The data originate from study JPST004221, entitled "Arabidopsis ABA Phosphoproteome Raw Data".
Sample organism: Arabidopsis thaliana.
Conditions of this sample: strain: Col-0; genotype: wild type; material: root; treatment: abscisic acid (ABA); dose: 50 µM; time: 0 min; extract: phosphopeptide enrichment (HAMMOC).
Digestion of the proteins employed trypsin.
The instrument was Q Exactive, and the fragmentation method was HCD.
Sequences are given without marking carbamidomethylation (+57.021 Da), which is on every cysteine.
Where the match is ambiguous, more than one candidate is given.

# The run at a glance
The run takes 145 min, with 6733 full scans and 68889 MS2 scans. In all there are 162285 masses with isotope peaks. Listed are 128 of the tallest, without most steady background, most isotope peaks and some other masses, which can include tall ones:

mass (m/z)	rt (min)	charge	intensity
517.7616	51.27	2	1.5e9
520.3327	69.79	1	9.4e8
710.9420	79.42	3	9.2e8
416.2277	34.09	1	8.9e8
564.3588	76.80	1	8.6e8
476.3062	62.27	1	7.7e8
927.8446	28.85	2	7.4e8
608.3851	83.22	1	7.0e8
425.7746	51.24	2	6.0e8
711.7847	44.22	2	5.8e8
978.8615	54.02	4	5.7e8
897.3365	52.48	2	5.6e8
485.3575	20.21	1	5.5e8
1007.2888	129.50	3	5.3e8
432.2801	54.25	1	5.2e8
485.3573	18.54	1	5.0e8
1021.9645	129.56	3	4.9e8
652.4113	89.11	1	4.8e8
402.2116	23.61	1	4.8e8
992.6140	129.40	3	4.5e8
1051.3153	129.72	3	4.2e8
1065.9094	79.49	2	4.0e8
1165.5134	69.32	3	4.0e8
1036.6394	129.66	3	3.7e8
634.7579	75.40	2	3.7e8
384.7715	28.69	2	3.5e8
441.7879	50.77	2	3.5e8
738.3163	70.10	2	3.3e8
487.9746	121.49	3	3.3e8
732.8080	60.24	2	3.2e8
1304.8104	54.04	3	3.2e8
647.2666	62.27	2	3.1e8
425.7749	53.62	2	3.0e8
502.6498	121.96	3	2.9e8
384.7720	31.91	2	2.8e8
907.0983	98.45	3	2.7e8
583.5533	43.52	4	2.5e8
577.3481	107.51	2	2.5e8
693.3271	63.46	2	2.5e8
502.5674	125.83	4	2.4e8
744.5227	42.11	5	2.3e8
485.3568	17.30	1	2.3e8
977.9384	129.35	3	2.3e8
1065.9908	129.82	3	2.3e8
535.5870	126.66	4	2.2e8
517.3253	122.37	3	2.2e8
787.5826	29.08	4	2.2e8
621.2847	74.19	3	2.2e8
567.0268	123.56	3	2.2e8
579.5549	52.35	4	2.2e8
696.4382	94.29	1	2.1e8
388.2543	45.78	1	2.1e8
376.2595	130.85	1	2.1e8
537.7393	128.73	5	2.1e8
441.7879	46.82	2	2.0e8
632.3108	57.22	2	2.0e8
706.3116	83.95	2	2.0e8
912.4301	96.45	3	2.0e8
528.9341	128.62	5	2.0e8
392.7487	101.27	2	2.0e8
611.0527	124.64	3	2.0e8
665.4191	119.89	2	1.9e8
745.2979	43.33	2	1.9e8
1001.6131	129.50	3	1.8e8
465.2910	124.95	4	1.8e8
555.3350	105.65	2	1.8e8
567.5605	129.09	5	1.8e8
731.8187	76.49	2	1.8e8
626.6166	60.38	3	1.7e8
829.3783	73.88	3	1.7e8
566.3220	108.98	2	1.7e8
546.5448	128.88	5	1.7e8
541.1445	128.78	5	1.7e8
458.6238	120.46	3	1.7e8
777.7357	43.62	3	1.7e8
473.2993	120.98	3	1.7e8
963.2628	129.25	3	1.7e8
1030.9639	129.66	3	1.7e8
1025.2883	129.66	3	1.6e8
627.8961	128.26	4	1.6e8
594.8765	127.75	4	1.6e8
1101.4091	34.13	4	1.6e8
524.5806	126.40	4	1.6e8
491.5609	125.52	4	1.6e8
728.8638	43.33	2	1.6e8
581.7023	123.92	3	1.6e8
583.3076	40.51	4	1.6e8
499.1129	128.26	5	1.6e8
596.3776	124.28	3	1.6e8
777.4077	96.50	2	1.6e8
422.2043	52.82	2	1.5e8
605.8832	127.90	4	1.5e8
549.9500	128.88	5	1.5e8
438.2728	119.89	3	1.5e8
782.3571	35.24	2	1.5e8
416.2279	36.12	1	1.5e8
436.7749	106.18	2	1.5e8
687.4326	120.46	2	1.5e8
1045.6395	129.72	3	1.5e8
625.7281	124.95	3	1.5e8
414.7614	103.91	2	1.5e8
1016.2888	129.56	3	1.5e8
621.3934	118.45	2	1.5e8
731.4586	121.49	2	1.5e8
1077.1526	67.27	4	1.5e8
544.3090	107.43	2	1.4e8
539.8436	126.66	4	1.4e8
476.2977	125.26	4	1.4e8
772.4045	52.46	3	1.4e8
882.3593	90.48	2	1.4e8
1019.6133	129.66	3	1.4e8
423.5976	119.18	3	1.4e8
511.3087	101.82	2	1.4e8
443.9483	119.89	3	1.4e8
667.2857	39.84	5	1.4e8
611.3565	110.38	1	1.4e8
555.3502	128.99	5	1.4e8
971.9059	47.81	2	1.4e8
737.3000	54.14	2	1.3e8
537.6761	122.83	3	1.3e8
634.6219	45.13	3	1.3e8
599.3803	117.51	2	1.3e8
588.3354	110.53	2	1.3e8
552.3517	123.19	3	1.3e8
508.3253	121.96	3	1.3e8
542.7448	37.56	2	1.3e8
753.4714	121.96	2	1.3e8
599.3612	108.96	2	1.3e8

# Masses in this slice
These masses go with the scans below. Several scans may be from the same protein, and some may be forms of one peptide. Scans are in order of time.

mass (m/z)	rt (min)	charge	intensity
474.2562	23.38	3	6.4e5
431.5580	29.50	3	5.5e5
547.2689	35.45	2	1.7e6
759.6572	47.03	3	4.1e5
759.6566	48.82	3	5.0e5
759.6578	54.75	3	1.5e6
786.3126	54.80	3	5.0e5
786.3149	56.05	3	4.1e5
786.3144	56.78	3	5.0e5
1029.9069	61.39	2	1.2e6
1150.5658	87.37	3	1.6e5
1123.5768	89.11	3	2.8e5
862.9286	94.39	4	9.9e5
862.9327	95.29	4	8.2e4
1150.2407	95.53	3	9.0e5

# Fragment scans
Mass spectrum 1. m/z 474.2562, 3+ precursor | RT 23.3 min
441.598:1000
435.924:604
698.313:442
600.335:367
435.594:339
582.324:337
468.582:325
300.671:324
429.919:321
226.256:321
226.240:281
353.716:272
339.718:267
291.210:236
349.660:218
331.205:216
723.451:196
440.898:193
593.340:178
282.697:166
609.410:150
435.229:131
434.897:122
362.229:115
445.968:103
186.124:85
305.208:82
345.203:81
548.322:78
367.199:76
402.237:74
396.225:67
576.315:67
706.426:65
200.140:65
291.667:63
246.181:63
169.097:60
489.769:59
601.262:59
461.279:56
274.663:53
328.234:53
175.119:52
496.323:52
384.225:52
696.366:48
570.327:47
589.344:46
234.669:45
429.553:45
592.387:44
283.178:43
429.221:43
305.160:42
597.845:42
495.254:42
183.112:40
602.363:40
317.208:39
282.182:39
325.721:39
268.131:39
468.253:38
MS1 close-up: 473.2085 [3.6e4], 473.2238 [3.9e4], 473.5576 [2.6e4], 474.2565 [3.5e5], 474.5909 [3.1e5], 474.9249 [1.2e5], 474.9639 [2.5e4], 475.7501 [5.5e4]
Peptide call: KAKPALNPTSS(+79.97)VK [0.65]; or KAKPALNPTS(+79.97)SVK [0.35]
Protein: Protein CROWDED NUCLEI 2 (CRWN2, Q9SAF6)
Fragment ions (best match): 169.097 is int. PA, 183.112 is b2-NH3, 200.140 is b2, 246.181 is y2, 282.182 is int. PAL, 300.671 is y6-H3PO4++, 305.208 is b6++, 328.234 is b3, 349.660 is y6++, 353.716 is b7-NH3++, 362.229 is b7++, 396.225 is int. PALN, 402.237 is y4-H3PO4, 441.598 is p-H3PO4+++, 461.279 is b9++, 468.253 is p-H2O+++, 468.582 is p-NH3+++, 496.323 is b5, 592.387 is b6-NH3, 597.845 is y12-H3PO4++, 600.335 is y6-H3PO4, 601.262 is y5, 609.410 is b6, 698.313 is y6, 706.426 is b7-NH3, 723.451 is b7

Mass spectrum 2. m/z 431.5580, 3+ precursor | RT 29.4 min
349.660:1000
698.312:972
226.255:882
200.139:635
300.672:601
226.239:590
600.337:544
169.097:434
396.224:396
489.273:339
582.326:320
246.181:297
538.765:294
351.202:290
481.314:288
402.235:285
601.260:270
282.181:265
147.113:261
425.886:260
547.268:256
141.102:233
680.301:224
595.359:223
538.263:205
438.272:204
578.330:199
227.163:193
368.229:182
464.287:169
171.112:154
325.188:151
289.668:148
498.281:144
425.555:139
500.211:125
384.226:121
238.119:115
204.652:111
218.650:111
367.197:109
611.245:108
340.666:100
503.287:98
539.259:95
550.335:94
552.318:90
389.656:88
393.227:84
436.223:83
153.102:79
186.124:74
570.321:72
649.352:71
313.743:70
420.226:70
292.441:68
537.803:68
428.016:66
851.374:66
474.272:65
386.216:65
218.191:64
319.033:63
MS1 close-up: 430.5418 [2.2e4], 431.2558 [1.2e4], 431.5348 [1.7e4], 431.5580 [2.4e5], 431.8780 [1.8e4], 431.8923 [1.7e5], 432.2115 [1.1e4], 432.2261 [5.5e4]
Peptide call: AKPALNPTSS(+79.97)VK [0.60]; or AKPALNPTS(+79.97)SVK [0.35]
Protein: Protein CROWDED NUCLEI 2 (CRWN2, Q9SAF6)
Fragment ions (best match): 141.102 is int. PA-CO, 147.113 is y1, 169.097 is int. PA, 200.139 is b2, 246.181 is y2, 282.181 is int. PAL, 289.668 is b6-NH3++, 300.672 is y6-H3PO4++, 325.188 is int. LNP, 349.660 is y6++, 351.202 is b4-NH3, 368.229 is b4, 396.224 is int. PALN, 402.235 is y4-H3PO4, 425.555 is p-H2O+++, 425.886 is p-NH3+++, 464.287 is b5-NH3, 481.314 is b5, 498.281 is y10-H3PO4++, 500.211 is y4, 503.287 is y5-H3PO4, 538.263 is y10-H2O++, 547.268 is y10++, 578.330 is b6-NH3, 595.359 is b6, 600.337 is y6-H3PO4, 601.260 is y5, 680.301 is y6-H2O, 698.312 is y6

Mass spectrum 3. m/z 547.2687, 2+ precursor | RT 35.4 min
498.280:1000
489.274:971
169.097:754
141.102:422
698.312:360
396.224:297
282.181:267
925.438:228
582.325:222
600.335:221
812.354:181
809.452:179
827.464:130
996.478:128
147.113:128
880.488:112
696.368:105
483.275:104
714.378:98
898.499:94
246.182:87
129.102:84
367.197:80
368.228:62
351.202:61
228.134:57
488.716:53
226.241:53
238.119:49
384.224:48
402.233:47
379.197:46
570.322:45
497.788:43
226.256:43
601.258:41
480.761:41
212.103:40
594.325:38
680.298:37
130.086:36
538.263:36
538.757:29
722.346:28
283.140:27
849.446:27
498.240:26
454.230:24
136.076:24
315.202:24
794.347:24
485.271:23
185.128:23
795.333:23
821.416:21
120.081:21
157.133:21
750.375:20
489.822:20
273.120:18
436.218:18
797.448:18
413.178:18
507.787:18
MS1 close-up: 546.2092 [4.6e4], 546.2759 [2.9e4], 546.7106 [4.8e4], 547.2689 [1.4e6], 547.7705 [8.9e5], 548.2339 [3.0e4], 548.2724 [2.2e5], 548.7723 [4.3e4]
Peptide call: PALNPTSS(+79.97)VK [0.90]; or PALNPTS(+79.97)SVK [0.05]
Protein: Protein CROWDED NUCLEI 2 (CRWN2, Q9SAF6)
Fragment ions (best match): 129.102 is y1-H2O, 130.086 is y1-NH3, 141.102 is a2, 147.113 is y1, 157.133 is int. AL-CO, 169.097 is b2, 185.128 is int. AL, 212.103 is int. NP, 228.134 is int. LN, 246.182 is y2, 282.181 is b3, 315.202 is y3-H3PO4, 368.228 is a4, 379.197 is b4-NH3, 396.224 is b4, 402.233 is y4-H3PO4, 413.178 is y3, 498.280 is p-H3PO4++, 538.263 is p-H2O++, 538.757 is p-NH3++, 594.325 is b6, 600.335 is y6-H3PO4, 601.258 is y5, 680.298 is y6-H2O, 698.312 is y6, 714.378 is y7-H3PO4, 750.375 is b8-H3PO4, 794.347 is y7-H2O, 795.333 is y7-NH3, 812.354 is y7, 827.464 is y8-H3PO4, 849.446 is b9-H3PO4, 898.499 is y9-H3PO4, 925.438 is y8, 996.478 is y9

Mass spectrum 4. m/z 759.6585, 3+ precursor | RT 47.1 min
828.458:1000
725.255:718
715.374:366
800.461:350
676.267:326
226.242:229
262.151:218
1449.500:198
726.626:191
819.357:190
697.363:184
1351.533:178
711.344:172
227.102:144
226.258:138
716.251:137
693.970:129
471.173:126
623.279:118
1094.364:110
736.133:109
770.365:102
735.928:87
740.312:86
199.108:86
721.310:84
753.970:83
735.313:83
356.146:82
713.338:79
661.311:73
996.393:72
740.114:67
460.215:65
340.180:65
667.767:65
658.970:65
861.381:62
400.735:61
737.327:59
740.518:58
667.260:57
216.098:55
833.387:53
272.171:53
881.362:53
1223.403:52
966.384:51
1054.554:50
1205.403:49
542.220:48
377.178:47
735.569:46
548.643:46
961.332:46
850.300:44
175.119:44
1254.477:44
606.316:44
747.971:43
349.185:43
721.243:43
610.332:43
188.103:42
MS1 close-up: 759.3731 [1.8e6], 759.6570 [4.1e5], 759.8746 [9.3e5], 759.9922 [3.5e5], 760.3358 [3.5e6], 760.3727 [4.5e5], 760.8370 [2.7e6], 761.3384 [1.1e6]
Peptide call: LRPSSSSIPEEDEEYT(+79.97)DSR [0.99]
Protein: Protein CROWDED NUCLEI 2 (CRWN2, Q9SAF6)
Fragment ions: 175.119 is y1, 199.108 is int. PE-CO, 227.102 is int. PE, 262.151 is y2, 349.185 is b7-H2O++, 356.146 is int. PEE, 377.178 is y3, 460.215 is y4-H3PO4, 471.173 is int. PEED, 610.332 is b6-H2O, 623.279 is y5-H3PO4, 676.267 is y11-H3PO4++, 697.363 is b7-H2O, 715.374 is b7, 716.251 is y11-H2O++, 725.255 is y11++, 800.461 is a8, 828.458 is b8, 850.300 is y6, 881.362 is y7-H3PO4, 961.332 is y7-H2O, 996.393 is y8-H3PO4, 1054.554 is b10, 1094.364 is y8, 1205.403 is y9-H2O, 1223.403 is y9, 1254.477 is y10-H3PO4, 1351.533 is y11-H3PO4, 1449.500 is y11

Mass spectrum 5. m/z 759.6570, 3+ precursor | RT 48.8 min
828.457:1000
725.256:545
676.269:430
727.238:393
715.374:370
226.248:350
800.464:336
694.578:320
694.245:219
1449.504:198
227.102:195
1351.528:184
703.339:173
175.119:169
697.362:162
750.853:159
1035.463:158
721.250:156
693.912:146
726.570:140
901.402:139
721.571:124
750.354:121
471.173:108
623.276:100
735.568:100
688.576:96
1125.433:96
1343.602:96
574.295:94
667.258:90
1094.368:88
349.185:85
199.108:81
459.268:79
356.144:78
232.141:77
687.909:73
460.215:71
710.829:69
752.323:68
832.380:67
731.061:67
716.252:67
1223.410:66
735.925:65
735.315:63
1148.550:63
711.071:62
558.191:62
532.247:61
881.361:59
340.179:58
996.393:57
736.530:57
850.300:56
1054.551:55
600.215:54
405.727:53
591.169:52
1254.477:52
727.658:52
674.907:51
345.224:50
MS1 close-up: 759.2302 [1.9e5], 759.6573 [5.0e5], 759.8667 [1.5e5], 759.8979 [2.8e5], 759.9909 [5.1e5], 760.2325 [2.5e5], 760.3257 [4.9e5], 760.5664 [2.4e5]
The same precursor as scan 4, but 2 min later. A modification may sit on another residue here, which would move the fragments between the two sites. The peaks in common include that scan's b8, b10, y1, y6, y8, y9, y11 and y11++.
Peptide call: LRPSSSSIPEEDEEYTDS(+79.97)R [0.65]; or LRPSSSSIPEEDEEYT(+79.97)DSR [0.35]
Protein: Protein CROWDED NUCLEI 2 (CRWN2, Q9SAF6)
Fragment ions (best match): 175.119 is y1, 199.108 is int. PE-CO, 227.102 is int. PE, 349.185 is b7-H2O++, 356.144 is int. PEE, 405.727 is b8-H2O++, 460.215 is y4-H3PO4, 471.173 is int. PEED, 558.191 is y4, 600.215 is int. PEEDE, 623.276 is y5-H3PO4, 676.269 is y11-H3PO4++, 697.362 is b7-H2O, 715.374 is b7, 716.252 is y11-H2O++, 721.250 is y5, 725.256 is y11++, 752.323 is y6-H3PO4, 800.464 is a8, 828.457 is b8, 850.300 is y6, 881.361 is y7-H3PO4, 996.393 is y8-H3PO4, 1054.551 is b10, 1094.368 is y8, 1125.433 is y9-H3PO4, 1223.410 is y9, 1254.477 is y10-H3PO4, 1351.528 is y11-H3PO4, 1449.504 is y11

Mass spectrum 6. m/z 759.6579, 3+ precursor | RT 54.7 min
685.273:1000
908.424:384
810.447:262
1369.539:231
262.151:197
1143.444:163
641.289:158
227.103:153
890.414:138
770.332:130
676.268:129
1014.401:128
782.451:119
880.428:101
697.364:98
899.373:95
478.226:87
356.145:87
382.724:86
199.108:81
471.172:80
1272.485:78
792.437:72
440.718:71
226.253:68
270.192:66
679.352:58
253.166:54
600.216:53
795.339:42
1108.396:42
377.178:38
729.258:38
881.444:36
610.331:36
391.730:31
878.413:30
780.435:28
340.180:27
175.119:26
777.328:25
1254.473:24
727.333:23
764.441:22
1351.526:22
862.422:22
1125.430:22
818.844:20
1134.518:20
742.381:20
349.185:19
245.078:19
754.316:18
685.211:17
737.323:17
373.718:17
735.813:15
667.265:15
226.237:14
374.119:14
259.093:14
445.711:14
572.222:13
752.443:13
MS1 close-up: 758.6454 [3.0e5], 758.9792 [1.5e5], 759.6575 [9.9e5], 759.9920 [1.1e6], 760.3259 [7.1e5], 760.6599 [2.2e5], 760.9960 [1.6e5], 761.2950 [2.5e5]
Peptide call: LRPS(+79.97)SSSIPEEDEEYTDSR [0.40]; or LRPSS(+79.97)SSIPEEDEEYTDSR [0.35]; or LRPSSS(+79.97)SIPEEDEEYTDSR [0.20]
Protein: Protein CROWDED NUCLEI 2 (CRWN2, Q9SAF6)
Fragment ions (best match): 175.119 is y1, 199.108 is int. PE-CO, 227.103 is int. PE, 245.078 is int. ED, 253.166 is b2-NH3, 259.093 is int. EE, 262.151 is y2, 270.192 is b2, 349.185 is b7-H3PO4++, 356.145 is int. PEE, 374.119 is int. EED, 377.178 is y3, 445.711 is b8-H2O++, 471.172 is int. PEED, 478.226 is y4, 572.222 is y9++, 600.216 is int. PEEDE, 610.331 is b6-H3PO4, 641.289 is y5, 676.268 is y11-H2O++, 685.273 is y11++, 697.364 is b7-H3PO4, 729.258 is int. PEEDEE, 754.316 is b13++, 770.332 is y6, 777.328 is b7-H2O, 795.339 is b7, 810.447 is b8-H3PO4, 818.844 is b14++, 880.428 is a8, 890.414 is b8-H2O, 899.373 is y7, 908.424 is b8, 1014.401 is y8, 1125.430 is y9-H2O, 1134.518 is b10, 1143.444 is y9, 1254.473 is y10-H2O, 1272.485 is y10, 1351.526 is y11-H2O, 1369.539 is y11

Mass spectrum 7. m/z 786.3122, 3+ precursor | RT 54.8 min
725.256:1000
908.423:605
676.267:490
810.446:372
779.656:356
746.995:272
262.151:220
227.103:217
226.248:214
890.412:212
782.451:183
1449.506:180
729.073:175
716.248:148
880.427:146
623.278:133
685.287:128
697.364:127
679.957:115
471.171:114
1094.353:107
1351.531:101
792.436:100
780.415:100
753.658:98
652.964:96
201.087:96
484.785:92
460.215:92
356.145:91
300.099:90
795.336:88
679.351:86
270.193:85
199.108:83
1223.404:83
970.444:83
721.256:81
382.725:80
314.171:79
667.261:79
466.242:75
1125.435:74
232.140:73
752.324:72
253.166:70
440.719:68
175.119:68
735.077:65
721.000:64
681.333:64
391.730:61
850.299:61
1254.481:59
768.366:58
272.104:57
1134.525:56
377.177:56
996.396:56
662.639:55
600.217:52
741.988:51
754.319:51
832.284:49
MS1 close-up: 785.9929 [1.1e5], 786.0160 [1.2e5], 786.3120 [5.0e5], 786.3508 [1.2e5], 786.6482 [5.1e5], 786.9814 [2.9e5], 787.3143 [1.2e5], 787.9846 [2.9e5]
Peptide call: LRPS(+79.97)SSSIPEEDEEYT(+79.97)DSR [0.35]; or LRPSS(+79.97)SSIPEEDEEYT(+79.97)DSR [0.35]; or LRPSSS(+79.97)SIPEEDEEYT(+79.97)DSR [0.25]
Protein: Protein CROWDED NUCLEI 2 (CRWN2, Q9SAF6)
Fragment ions (best match): 175.119 is y1, 199.108 is int. PE-CO, 227.103 is int. PE, 253.166 is b2-NH3, 262.151 is y2, 270.193 is b2, 356.145 is int. PEE, 377.177 is y3, 460.215 is y4-H3PO4, 471.171 is int. PEED, 600.217 is int. PEEDE, 623.278 is y5-H3PO4, 676.267 is y11-H3PO4++, 697.364 is b7-H3PO4, 716.248 is y11-H2O++, 721.256 is y5, 725.256 is y11++, 752.324 is y6-H3PO4, 753.658 is p-H3PO4+++, 754.319 is b13++, 795.336 is b7, 810.446 is b8-H3PO4, 832.284 is y6-H2O, 850.299 is y6, 880.427 is a8, 890.412 is b8-H2O, 908.423 is b8, 996.396 is y8-H3PO4, 1125.435 is y9-H3PO4, 1134.525 is b10, 1223.404 is y9, 1254.481 is y10-H3PO4, 1351.531 is y11-H3PO4, 1449.506 is y11

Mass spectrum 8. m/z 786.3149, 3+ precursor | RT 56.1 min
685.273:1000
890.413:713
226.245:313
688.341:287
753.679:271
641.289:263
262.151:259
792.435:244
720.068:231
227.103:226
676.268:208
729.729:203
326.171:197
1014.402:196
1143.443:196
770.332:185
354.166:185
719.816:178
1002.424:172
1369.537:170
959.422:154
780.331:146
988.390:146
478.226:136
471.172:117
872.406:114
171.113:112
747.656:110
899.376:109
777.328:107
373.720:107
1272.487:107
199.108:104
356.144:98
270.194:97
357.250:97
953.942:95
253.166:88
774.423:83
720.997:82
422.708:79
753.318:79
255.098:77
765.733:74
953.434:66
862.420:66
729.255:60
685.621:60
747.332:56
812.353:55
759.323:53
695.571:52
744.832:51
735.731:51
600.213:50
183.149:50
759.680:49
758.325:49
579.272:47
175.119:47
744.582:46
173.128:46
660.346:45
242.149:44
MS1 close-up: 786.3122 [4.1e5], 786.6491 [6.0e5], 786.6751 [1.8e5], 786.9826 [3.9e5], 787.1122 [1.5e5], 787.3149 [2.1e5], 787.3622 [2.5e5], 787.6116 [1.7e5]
Peptide call: LRPS(+79.97)SS(+79.97)SIPEEDEEYTDSR [0.25]; or LRPSS(+79.97)S(+79.97)SIPEEDEEYTDSR [0.20]; or LRPS(+79.97)S(+79.97)SSIPEEDEEYTDSR [0.20]; or LRPS(+79.97)SSS(+79.97)IPEEDEEYTDSR [0.10]
Protein: Protein CROWDED NUCLEI 2 (CRWN2, Q9SAF6), if the peptide is right
Fragment ions (best match): 175.119 is y1, 199.108 is int. PE-CO, 227.103 is int. PE, 253.166 is b2-NH3, 262.151 is y2, 270.194 is b2, 356.144 is int. PEE, 471.172 is int. PEED, 478.226 is y4, 600.213 is int. PEEDE, 641.289 is y5, 676.268 is y11-H2O++, 685.273 is y11++, 729.255 is int. PEEDEE, 770.332 is y6, 777.328 is b7-H3PO4, 890.413 is b8-H3PO4, 899.376 is y7, 988.390 is b8, 1014.402 is y8, 1143.443 is y9, 1272.487 is y10, 1369.537 is y11

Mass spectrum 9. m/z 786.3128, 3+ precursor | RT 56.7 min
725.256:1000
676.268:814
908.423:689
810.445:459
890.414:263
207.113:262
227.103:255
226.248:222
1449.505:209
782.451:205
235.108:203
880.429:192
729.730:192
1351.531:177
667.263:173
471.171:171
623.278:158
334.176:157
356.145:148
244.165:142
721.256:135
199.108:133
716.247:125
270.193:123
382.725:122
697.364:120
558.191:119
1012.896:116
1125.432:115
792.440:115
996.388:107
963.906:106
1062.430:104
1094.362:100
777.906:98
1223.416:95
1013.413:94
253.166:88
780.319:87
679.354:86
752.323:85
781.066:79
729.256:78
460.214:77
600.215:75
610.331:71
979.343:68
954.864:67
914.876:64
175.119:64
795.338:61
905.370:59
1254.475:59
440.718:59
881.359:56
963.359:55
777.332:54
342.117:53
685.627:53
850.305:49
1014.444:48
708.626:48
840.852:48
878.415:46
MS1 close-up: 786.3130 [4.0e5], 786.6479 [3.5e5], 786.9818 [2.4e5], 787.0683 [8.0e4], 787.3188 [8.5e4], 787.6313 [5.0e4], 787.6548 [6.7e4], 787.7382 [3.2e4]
Peptide call: LRPSS(+79.97)SSIPEEDEEYTDS(+79.97)R [0.40]; or LRPS(+79.97)SSSIPEEDEEYTDS(+79.97)R [0.40]; or LRPSSS(+79.97)SIPEEDEEYTDS(+79.97)R [0.15]
Protein: Protein CROWDED NUCLEI 2 (CRWN2, Q9SAF6)
Fragment ions (best match): 175.119 is y1, 199.108 is int. PE-CO, 227.103 is int. PE, 253.166 is b2-NH3, 270.193 is b2, 342.117 is y2, 356.145 is int. PEE, 460.214 is y4-H3PO4, 471.171 is int. PEED, 558.191 is y4, 600.215 is int. PEEDE, 610.331 is b6-H3PO4, 623.278 is y5-H3PO4, 676.268 is y11-H3PO4++, 697.364 is b7-H3PO4, 716.247 is y11-H2O++, 721.256 is y5, 725.256 is y11++, 729.256 is int. PEEDEE, 752.323 is y6-H3PO4, 777.332 is b7-H2O, 795.338 is b7, 810.445 is b8-H3PO4, 850.305 is y6, 880.429 is a8, 881.359 is y7-H3PO4, 890.414 is b8-H2O, 908.423 is b8, 979.343 is y7, 996.388 is y8-H3PO4, 1094.362 is y8, 1125.432 is y9-H3PO4, 1223.416 is y9, 1254.475 is y10-H3PO4, 1351.531 is y11-H3PO4, 1449.505 is y11

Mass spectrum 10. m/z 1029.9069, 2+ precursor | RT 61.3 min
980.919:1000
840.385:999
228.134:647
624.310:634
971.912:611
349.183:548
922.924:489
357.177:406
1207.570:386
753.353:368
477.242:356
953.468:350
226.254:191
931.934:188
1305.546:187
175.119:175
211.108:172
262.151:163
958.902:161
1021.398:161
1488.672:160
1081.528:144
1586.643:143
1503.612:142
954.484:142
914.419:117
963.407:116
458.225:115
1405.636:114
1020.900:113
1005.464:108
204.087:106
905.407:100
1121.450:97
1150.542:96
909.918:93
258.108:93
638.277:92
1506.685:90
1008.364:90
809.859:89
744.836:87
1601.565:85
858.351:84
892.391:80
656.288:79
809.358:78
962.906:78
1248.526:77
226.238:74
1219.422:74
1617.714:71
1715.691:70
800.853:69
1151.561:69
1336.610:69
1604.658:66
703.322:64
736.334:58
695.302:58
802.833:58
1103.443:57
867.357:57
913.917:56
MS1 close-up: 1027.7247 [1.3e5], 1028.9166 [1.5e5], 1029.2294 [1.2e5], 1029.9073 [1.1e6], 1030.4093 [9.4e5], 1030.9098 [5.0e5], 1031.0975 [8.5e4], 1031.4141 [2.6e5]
Peptide call: VQETS(+79.97)EGS(+79.97)QLSEFQSSR [0.99]
Protein: Protein CROWDED NUCLEI 2 (CRWN2, Q9SAF6)
Fragment ions: 175.119 is y1, 211.108 is b2-NH3, 228.134 is b2, 258.108 is int. QE, 262.151 is y2, 349.183 is y3, 357.177 is b3, 458.225 is b4, 477.242 is y4, 624.310 is y5, 656.288 is b6-H3PO4, 753.353 is y6, 802.833 is y14-H3PO4++, 840.385 is y7, 867.357 is y15-H3PO4++, 953.468 is y8, 980.919 is p-H3PO4++, 1008.364 is b9-H3PO4, 1020.900 is p-H2O++, 1021.398 is p-NH3++, 1081.528 is y9, 1121.450 is b10-H3PO4, 1150.542 is y10-H3PO4, 1207.570 is y11-H3PO4, 1219.422 is b10, 1248.526 is y10, 1305.546 is y11, 1336.610 is y12-H3PO4, 1503.612 is y13-H3PO4, 1604.658 is y14-H3PO4

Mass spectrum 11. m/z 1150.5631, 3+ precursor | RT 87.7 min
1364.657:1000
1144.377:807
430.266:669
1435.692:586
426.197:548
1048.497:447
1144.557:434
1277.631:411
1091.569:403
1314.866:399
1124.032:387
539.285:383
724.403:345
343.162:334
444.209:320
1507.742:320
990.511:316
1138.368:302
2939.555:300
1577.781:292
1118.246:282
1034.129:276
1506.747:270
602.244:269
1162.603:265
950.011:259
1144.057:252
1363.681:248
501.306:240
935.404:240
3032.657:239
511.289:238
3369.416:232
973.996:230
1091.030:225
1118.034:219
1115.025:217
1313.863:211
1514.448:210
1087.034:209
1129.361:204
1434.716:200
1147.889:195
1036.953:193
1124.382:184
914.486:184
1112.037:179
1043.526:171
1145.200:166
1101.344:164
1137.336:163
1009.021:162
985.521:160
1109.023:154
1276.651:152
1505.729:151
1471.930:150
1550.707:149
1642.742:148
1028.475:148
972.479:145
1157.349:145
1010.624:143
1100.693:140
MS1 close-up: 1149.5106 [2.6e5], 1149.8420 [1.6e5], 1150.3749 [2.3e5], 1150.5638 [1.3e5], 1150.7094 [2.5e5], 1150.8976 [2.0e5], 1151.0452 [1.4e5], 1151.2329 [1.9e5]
Peptide call: GKPLEQAPLASSSSAPS(+79.97)LAAAASN(+0.98)ATSTATEAPSVK [0.75]; or GKPLEQAPLASSSS(+79.97)APSLAAAASNATSTATEAPSVK at M+1 [0.05]
Protein: Kinase family with ARM repeat domain-containing protein (CTEXP, F4II29), if the peptide is right
Fragment ions (best match): 343.162 is int. SSAP, 426.197 is int. EQAP, 430.266 is y4, 501.306 is y5, 539.285 is int. PLEQA, 724.403 is b7, 972.479 is b20++, 990.511 is y10, 1043.526 is b22++, 1087.034 is b23++, 1091.569 is y11, 1144.557 is b24++, 1162.603 is y12, 1277.631 is y13, 1364.657 is y14, 1435.692 is y15, 1506.747 is y16, 1507.742 is y16 isotope, 1550.707 is b33-NH3++, 1577.781 is y17

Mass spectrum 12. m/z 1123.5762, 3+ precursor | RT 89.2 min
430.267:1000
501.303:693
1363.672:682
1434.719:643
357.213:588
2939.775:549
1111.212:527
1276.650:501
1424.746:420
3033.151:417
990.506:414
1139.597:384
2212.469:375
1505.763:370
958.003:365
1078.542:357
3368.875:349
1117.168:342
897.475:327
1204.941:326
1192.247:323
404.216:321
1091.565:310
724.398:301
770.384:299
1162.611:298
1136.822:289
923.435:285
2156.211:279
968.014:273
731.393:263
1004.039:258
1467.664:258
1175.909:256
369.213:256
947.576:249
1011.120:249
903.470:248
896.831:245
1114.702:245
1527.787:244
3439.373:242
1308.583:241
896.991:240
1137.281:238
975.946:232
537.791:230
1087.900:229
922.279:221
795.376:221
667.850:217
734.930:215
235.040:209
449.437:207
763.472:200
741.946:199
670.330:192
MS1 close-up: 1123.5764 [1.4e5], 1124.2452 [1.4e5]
Peptide call: GKPLEQAPLASSSSAPSLAAAASNATSTATEAPSVK [0.90]
Protein: Kinase family with ARM repeat domain-containing protein (CTEXP, F4II29)
Fragment ions: 369.213 is int. PLAS, 430.267 is y4, 501.303 is y5, 537.791 is b11-H2O++, 724.398 is b7, 731.393 is y7, 896.991 is b19++, 903.470 is y9, 968.014 is b21++, 990.506 is y10, 1091.565 is y11, 1139.597 is b25++, 1162.611 is y12, 1276.650 is y13, 1363.672 is y14, 1424.746 is b15, 1434.719 is y15, 1505.763 is y16

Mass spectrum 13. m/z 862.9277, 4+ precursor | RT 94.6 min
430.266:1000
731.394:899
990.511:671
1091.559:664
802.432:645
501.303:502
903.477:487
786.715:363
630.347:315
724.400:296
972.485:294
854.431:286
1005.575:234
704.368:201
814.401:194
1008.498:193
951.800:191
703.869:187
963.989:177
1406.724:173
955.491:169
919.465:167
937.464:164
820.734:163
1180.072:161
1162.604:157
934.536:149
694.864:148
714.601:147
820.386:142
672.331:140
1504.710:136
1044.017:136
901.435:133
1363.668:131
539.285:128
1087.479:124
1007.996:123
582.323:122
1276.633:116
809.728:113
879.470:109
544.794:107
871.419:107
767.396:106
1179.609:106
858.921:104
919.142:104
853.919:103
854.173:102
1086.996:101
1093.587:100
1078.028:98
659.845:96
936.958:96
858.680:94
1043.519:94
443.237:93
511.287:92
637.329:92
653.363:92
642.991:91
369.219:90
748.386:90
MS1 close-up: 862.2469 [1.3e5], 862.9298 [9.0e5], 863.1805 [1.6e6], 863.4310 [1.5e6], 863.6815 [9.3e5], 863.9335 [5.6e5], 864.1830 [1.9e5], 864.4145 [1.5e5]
Peptide call: GKPLEQAPLASSS(+79.97)SAPSLAAAASNATSTATEAPSVK [0.30]; or GKPLEQAPLAS(+79.97)SSSAPSLAAAASNATSTATEAPSVK [0.25]; or GKPLEQAPLASS(+79.97)SSAPSLAAAASNATSTATEAPSVK [0.25]; or GKPLEQAPLASSSS(+79.97)APSLAAAASNATSTATEAPSVK [0.10]
Protein: Kinase family with ARM repeat domain-containing protein (CTEXP, F4II29)
Fragment ions (best match): 430.266 is y4, 443.237 is y9-H2O++, 501.303 is y5, 511.287 is int. PSLAAA, 539.285 is int. PLEQA, 630.347 is y6, 653.363 is b6, 703.869 is b15-H3PO4++, 704.368 is b15-H3PO4++ isotope, 724.400 is b7, 731.394 is y7, 802.432 is y8, 901.435 is b18++, 903.477 is y9, 934.536 is b9, 936.958 is b19++, 937.464 is b19++ isotope, 963.989 is y21-H2O++, 972.485 is b20++, 990.511 is y10, 1005.575 is b10, 1007.996 is b21++, 1008.498 is b21++ isotope, 1043.519 is b22++, 1044.017 is b22++ isotope, 1078.028 is b23-H2O++, 1091.559 is y11, 1162.604 is y12, 1276.633 is y13, 1363.668 is y14, 1406.724 is b15-H3PO4, 1504.710 is b15

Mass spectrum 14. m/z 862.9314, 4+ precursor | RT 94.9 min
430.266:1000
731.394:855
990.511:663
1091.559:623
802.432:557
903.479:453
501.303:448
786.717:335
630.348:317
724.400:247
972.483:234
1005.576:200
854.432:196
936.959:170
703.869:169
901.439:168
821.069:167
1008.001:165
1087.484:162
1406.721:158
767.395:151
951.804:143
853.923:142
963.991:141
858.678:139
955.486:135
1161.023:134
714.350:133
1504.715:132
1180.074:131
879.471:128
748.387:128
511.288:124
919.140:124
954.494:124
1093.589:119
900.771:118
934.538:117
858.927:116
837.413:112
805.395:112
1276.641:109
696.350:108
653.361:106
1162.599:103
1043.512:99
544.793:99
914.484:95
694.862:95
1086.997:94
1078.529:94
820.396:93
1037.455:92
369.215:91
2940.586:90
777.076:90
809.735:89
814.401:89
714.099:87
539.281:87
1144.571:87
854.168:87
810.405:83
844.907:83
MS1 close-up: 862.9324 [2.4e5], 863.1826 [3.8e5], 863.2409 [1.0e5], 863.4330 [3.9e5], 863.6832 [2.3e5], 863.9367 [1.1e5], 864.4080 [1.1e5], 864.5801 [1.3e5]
Peptide call: GKPLEQAPLASSS(+79.97)SAPSLAAAASNATSTATEAPSVK [0.30]; or GKPLEQAPLAS(+79.97)SSSAPSLAAAASNATSTATEAPSVK [0.30]; or GKPLEQAPLASS(+79.97)SSAPSLAAAASNATSTATEAPSVK [0.25]; or GKPLEQAPLASSSS(+79.97)APSLAAAASNATSTATEAPSVK [0.10]
Protein: Kinase family with ARM repeat domain-containing protein (CTEXP, F4II29)
Fragment ions (best match): 369.215 is int. PLAS, 430.266 is y4, 501.303 is y5, 511.288 is int. PSLAAA, 539.281 is int. PLEQA, 630.348 is y6, 653.361 is b6, 703.869 is b15-H3PO4++, 724.400 is b7, 731.394 is y7, 802.432 is y8, 844.907 is b17++, 858.678 is p-NH3++++, 858.927 is p-NH3++++ isotope, 901.439 is b18++, 903.479 is y9, 934.538 is b9, 936.959 is b19++, 963.991 is y21-H2O++, 972.483 is b20++, 990.511 is y10, 1005.576 is b10, 1008.001 is b21++, 1043.512 is b22++, 1078.529 is b23-NH3++, 1091.559 is y11, 1162.599 is y12, 1276.641 is y13, 1406.721 is b15-H3PO4, 1504.715 is b15

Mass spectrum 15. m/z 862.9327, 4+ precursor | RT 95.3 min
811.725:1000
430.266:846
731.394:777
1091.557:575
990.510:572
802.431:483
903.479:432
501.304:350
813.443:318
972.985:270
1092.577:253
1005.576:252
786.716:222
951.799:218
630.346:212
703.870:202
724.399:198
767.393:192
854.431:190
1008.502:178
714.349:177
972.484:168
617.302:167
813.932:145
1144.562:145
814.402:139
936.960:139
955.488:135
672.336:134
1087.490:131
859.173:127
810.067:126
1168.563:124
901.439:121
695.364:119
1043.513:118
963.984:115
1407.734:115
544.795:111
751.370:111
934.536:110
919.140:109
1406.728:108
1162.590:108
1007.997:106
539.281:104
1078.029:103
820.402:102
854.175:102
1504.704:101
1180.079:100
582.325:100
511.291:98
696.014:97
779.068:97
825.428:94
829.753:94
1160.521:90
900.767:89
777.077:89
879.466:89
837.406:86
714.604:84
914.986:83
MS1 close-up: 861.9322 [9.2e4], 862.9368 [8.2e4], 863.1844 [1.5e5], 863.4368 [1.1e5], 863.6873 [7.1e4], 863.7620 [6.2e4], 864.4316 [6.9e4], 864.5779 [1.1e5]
Peptide call: GKPLEQAPLAS(+79.97)SSSAPSLAAAASNATSTATEAPSVK [0.30]; or GKPLEQAPLASSS(+79.97)SAPSLAAAASNATSTATEAPSVK [0.25]; or GKPLEQAPLASS(+79.97)SSAPSLAAAASNATSTATEAPSVK [0.25]; or GKPLEQAPLASSSS(+79.97)APSLAAAASNATSTATEAPSVK [0.10]
Protein: Kinase family with ARM repeat domain-containing protein (CTEXP, F4II29)
Fragment ions (best match): 430.266 is y4, 501.304 is y5, 511.291 is int. PSLAAA, 539.281 is int. PLEQA, 630.346 is y6, 703.870 is b15-H3PO4++, 724.399 is b7, 731.394 is y7, 802.431 is y8, 901.439 is b18++, 903.479 is y9, 934.536 is b9, 936.960 is b19++, 963.984 is y21-H2O++, 972.484 is b20++, 972.985 is b20++ isotope, 990.510 is y10, 1005.576 is b10, 1007.997 is b21++, 1008.502 is b21++ isotope, 1043.513 is b22++, 1078.029 is b23-H2O++, 1091.557 is y11, 1162.590 is y12, 1406.728 is b15-H3PO4, 1407.734 is b15-H3PO4 isotope, 1504.704 is b15

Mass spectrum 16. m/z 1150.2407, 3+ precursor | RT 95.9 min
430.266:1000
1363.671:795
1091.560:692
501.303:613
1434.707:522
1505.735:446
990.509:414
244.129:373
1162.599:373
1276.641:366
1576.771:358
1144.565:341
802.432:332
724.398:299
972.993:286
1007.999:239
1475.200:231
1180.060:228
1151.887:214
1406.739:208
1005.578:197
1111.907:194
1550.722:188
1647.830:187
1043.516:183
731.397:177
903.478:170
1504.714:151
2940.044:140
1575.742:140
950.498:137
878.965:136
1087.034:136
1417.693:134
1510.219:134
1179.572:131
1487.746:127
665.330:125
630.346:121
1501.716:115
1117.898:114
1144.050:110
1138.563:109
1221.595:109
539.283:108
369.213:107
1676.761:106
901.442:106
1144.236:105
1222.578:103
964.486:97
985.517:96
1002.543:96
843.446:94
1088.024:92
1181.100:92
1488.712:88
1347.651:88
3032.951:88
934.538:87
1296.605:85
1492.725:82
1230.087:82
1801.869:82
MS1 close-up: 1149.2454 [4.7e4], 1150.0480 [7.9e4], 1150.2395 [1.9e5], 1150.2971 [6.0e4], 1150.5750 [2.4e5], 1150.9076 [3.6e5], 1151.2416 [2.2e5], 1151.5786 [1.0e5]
Peptide call: GKPLEQAPLAS(+79.97)SSSAPSLAAAASNATSTATEAPSVK [0.30]; or GKPLEQAPLASSS(+79.97)SAPSLAAAASNATSTATEAPSVK [0.25]; or GKPLEQAPLASS(+79.97)SSAPSLAAAASNATSTATEAPSVK [0.20]; or GKPLEQAPLASSSS(+79.97)APSLAAAASNATSTATEAPSVK [0.15]
Protein: Kinase family with ARM repeat domain-containing protein (CTEXP, F4II29)
Fragment ions (best match): 369.213 is int. APSL, 430.266 is y4, 501.303 is y5, 539.283 is int. PLEQA, 630.346 is y6, 724.398 is b7, 731.397 is y7, 802.432 is y8, 901.442 is b18++, 903.478 is y9, 934.538 is b9, 964.486 is y21-NH3++, 972.993 is y21++, 990.509 is y10, 1005.578 is b10, 1007.999 is b21++, 1043.516 is b22++, 1087.034 is b23++, 1091.560 is y11, 1144.050 is b24++, 1144.236 is p-H2O+++, 1144.565 is p-NH3+++, 1162.599 is y12, 1179.572 is b25++, 1181.100 is b26-H3PO4++, 1221.595 is b26-NH3++, 1222.578 is y26++, 1230.087 is b26++, 1276.641 is y13, 1363.671 is y14, 1406.739 is b15-H3PO4, 1417.693 is y15-NH3, 1434.707 is y15, 1487.746 is y16-H2O, 1488.712 is y16-NH3, 1501.716 is b32-NH3++, 1504.714 is b15, 1505.735 is y16, 1510.219 is b32++, 1576.771 is y17, 1647.830 is y18, 1801.869 is b18

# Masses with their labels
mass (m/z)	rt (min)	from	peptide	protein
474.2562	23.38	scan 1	KAKPALNPTSS(+79.97)VK (site uncertain)	CRWN2
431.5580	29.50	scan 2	AKPALNPTSS(+79.97)VK (site uncertain)	CRWN2
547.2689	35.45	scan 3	PALNPTSS(+79.97)VK (site uncertain)	CRWN2
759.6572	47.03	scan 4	LRPSSSSIPEEDEEYT(+79.97)DSR	CRWN2
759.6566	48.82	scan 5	LRPSSSSIPEEDEEYTDS(+79.97)R (site uncertain)	CRWN2
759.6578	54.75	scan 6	LRPS(+79.97)SSSIPEEDEEYTDSR (site uncertain)	CRWN2
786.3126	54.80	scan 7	LRPS(+79.97)SSSIPEEDEEYT(+79.97)DSR (site uncertain)	CRWN2
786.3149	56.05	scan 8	LRPS(+79.97)SS(+79.97)SIPEEDEEYTDSR (only a guess)	CRWN2, if the peptide is right
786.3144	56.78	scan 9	LRPSS(+79.97)SSIPEEDEEYTDS(+79.97)R (site uncertain)	CRWN2
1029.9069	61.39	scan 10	VQETS(+79.97)EGS(+79.97)QLSEFQSSR	CRWN2
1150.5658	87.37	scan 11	GKPLEQAPLASSSSAPS(+79.97)LAAAASN(+0.98)ATSTATEAPSVK (uncertain)	CTEXP, if the peptide is right
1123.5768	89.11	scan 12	GKPLEQAPLASSSSAPSLAAAASNATSTATEAPSVK	CTEXP
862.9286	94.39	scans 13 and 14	GKPLEQAPLASSS(+79.97)SAPSLAAAASNATSTATEAPSVK (site uncertain)	CTEXP
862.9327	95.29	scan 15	GKPLEQAPLAS(+79.97)SSSAPSLAAAASNATSTATEAPSVK (site uncertain)	CTEXP
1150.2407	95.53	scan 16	GKPLEQAPLAS(+79.97)SSSAPSLAAAASNATSTATEAPSVK (site uncertain)	CTEXP

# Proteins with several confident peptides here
- Scans 1, 2, 3, 4, 5, 6, 7, 9 and 10: 5 peptides of Protein CROWDED NUCLEI 2 (CRWN2, Q9SAF6). These scans cover residues 882-917 and 925-937 of its 1128 residues. Scan 8 may belong here too.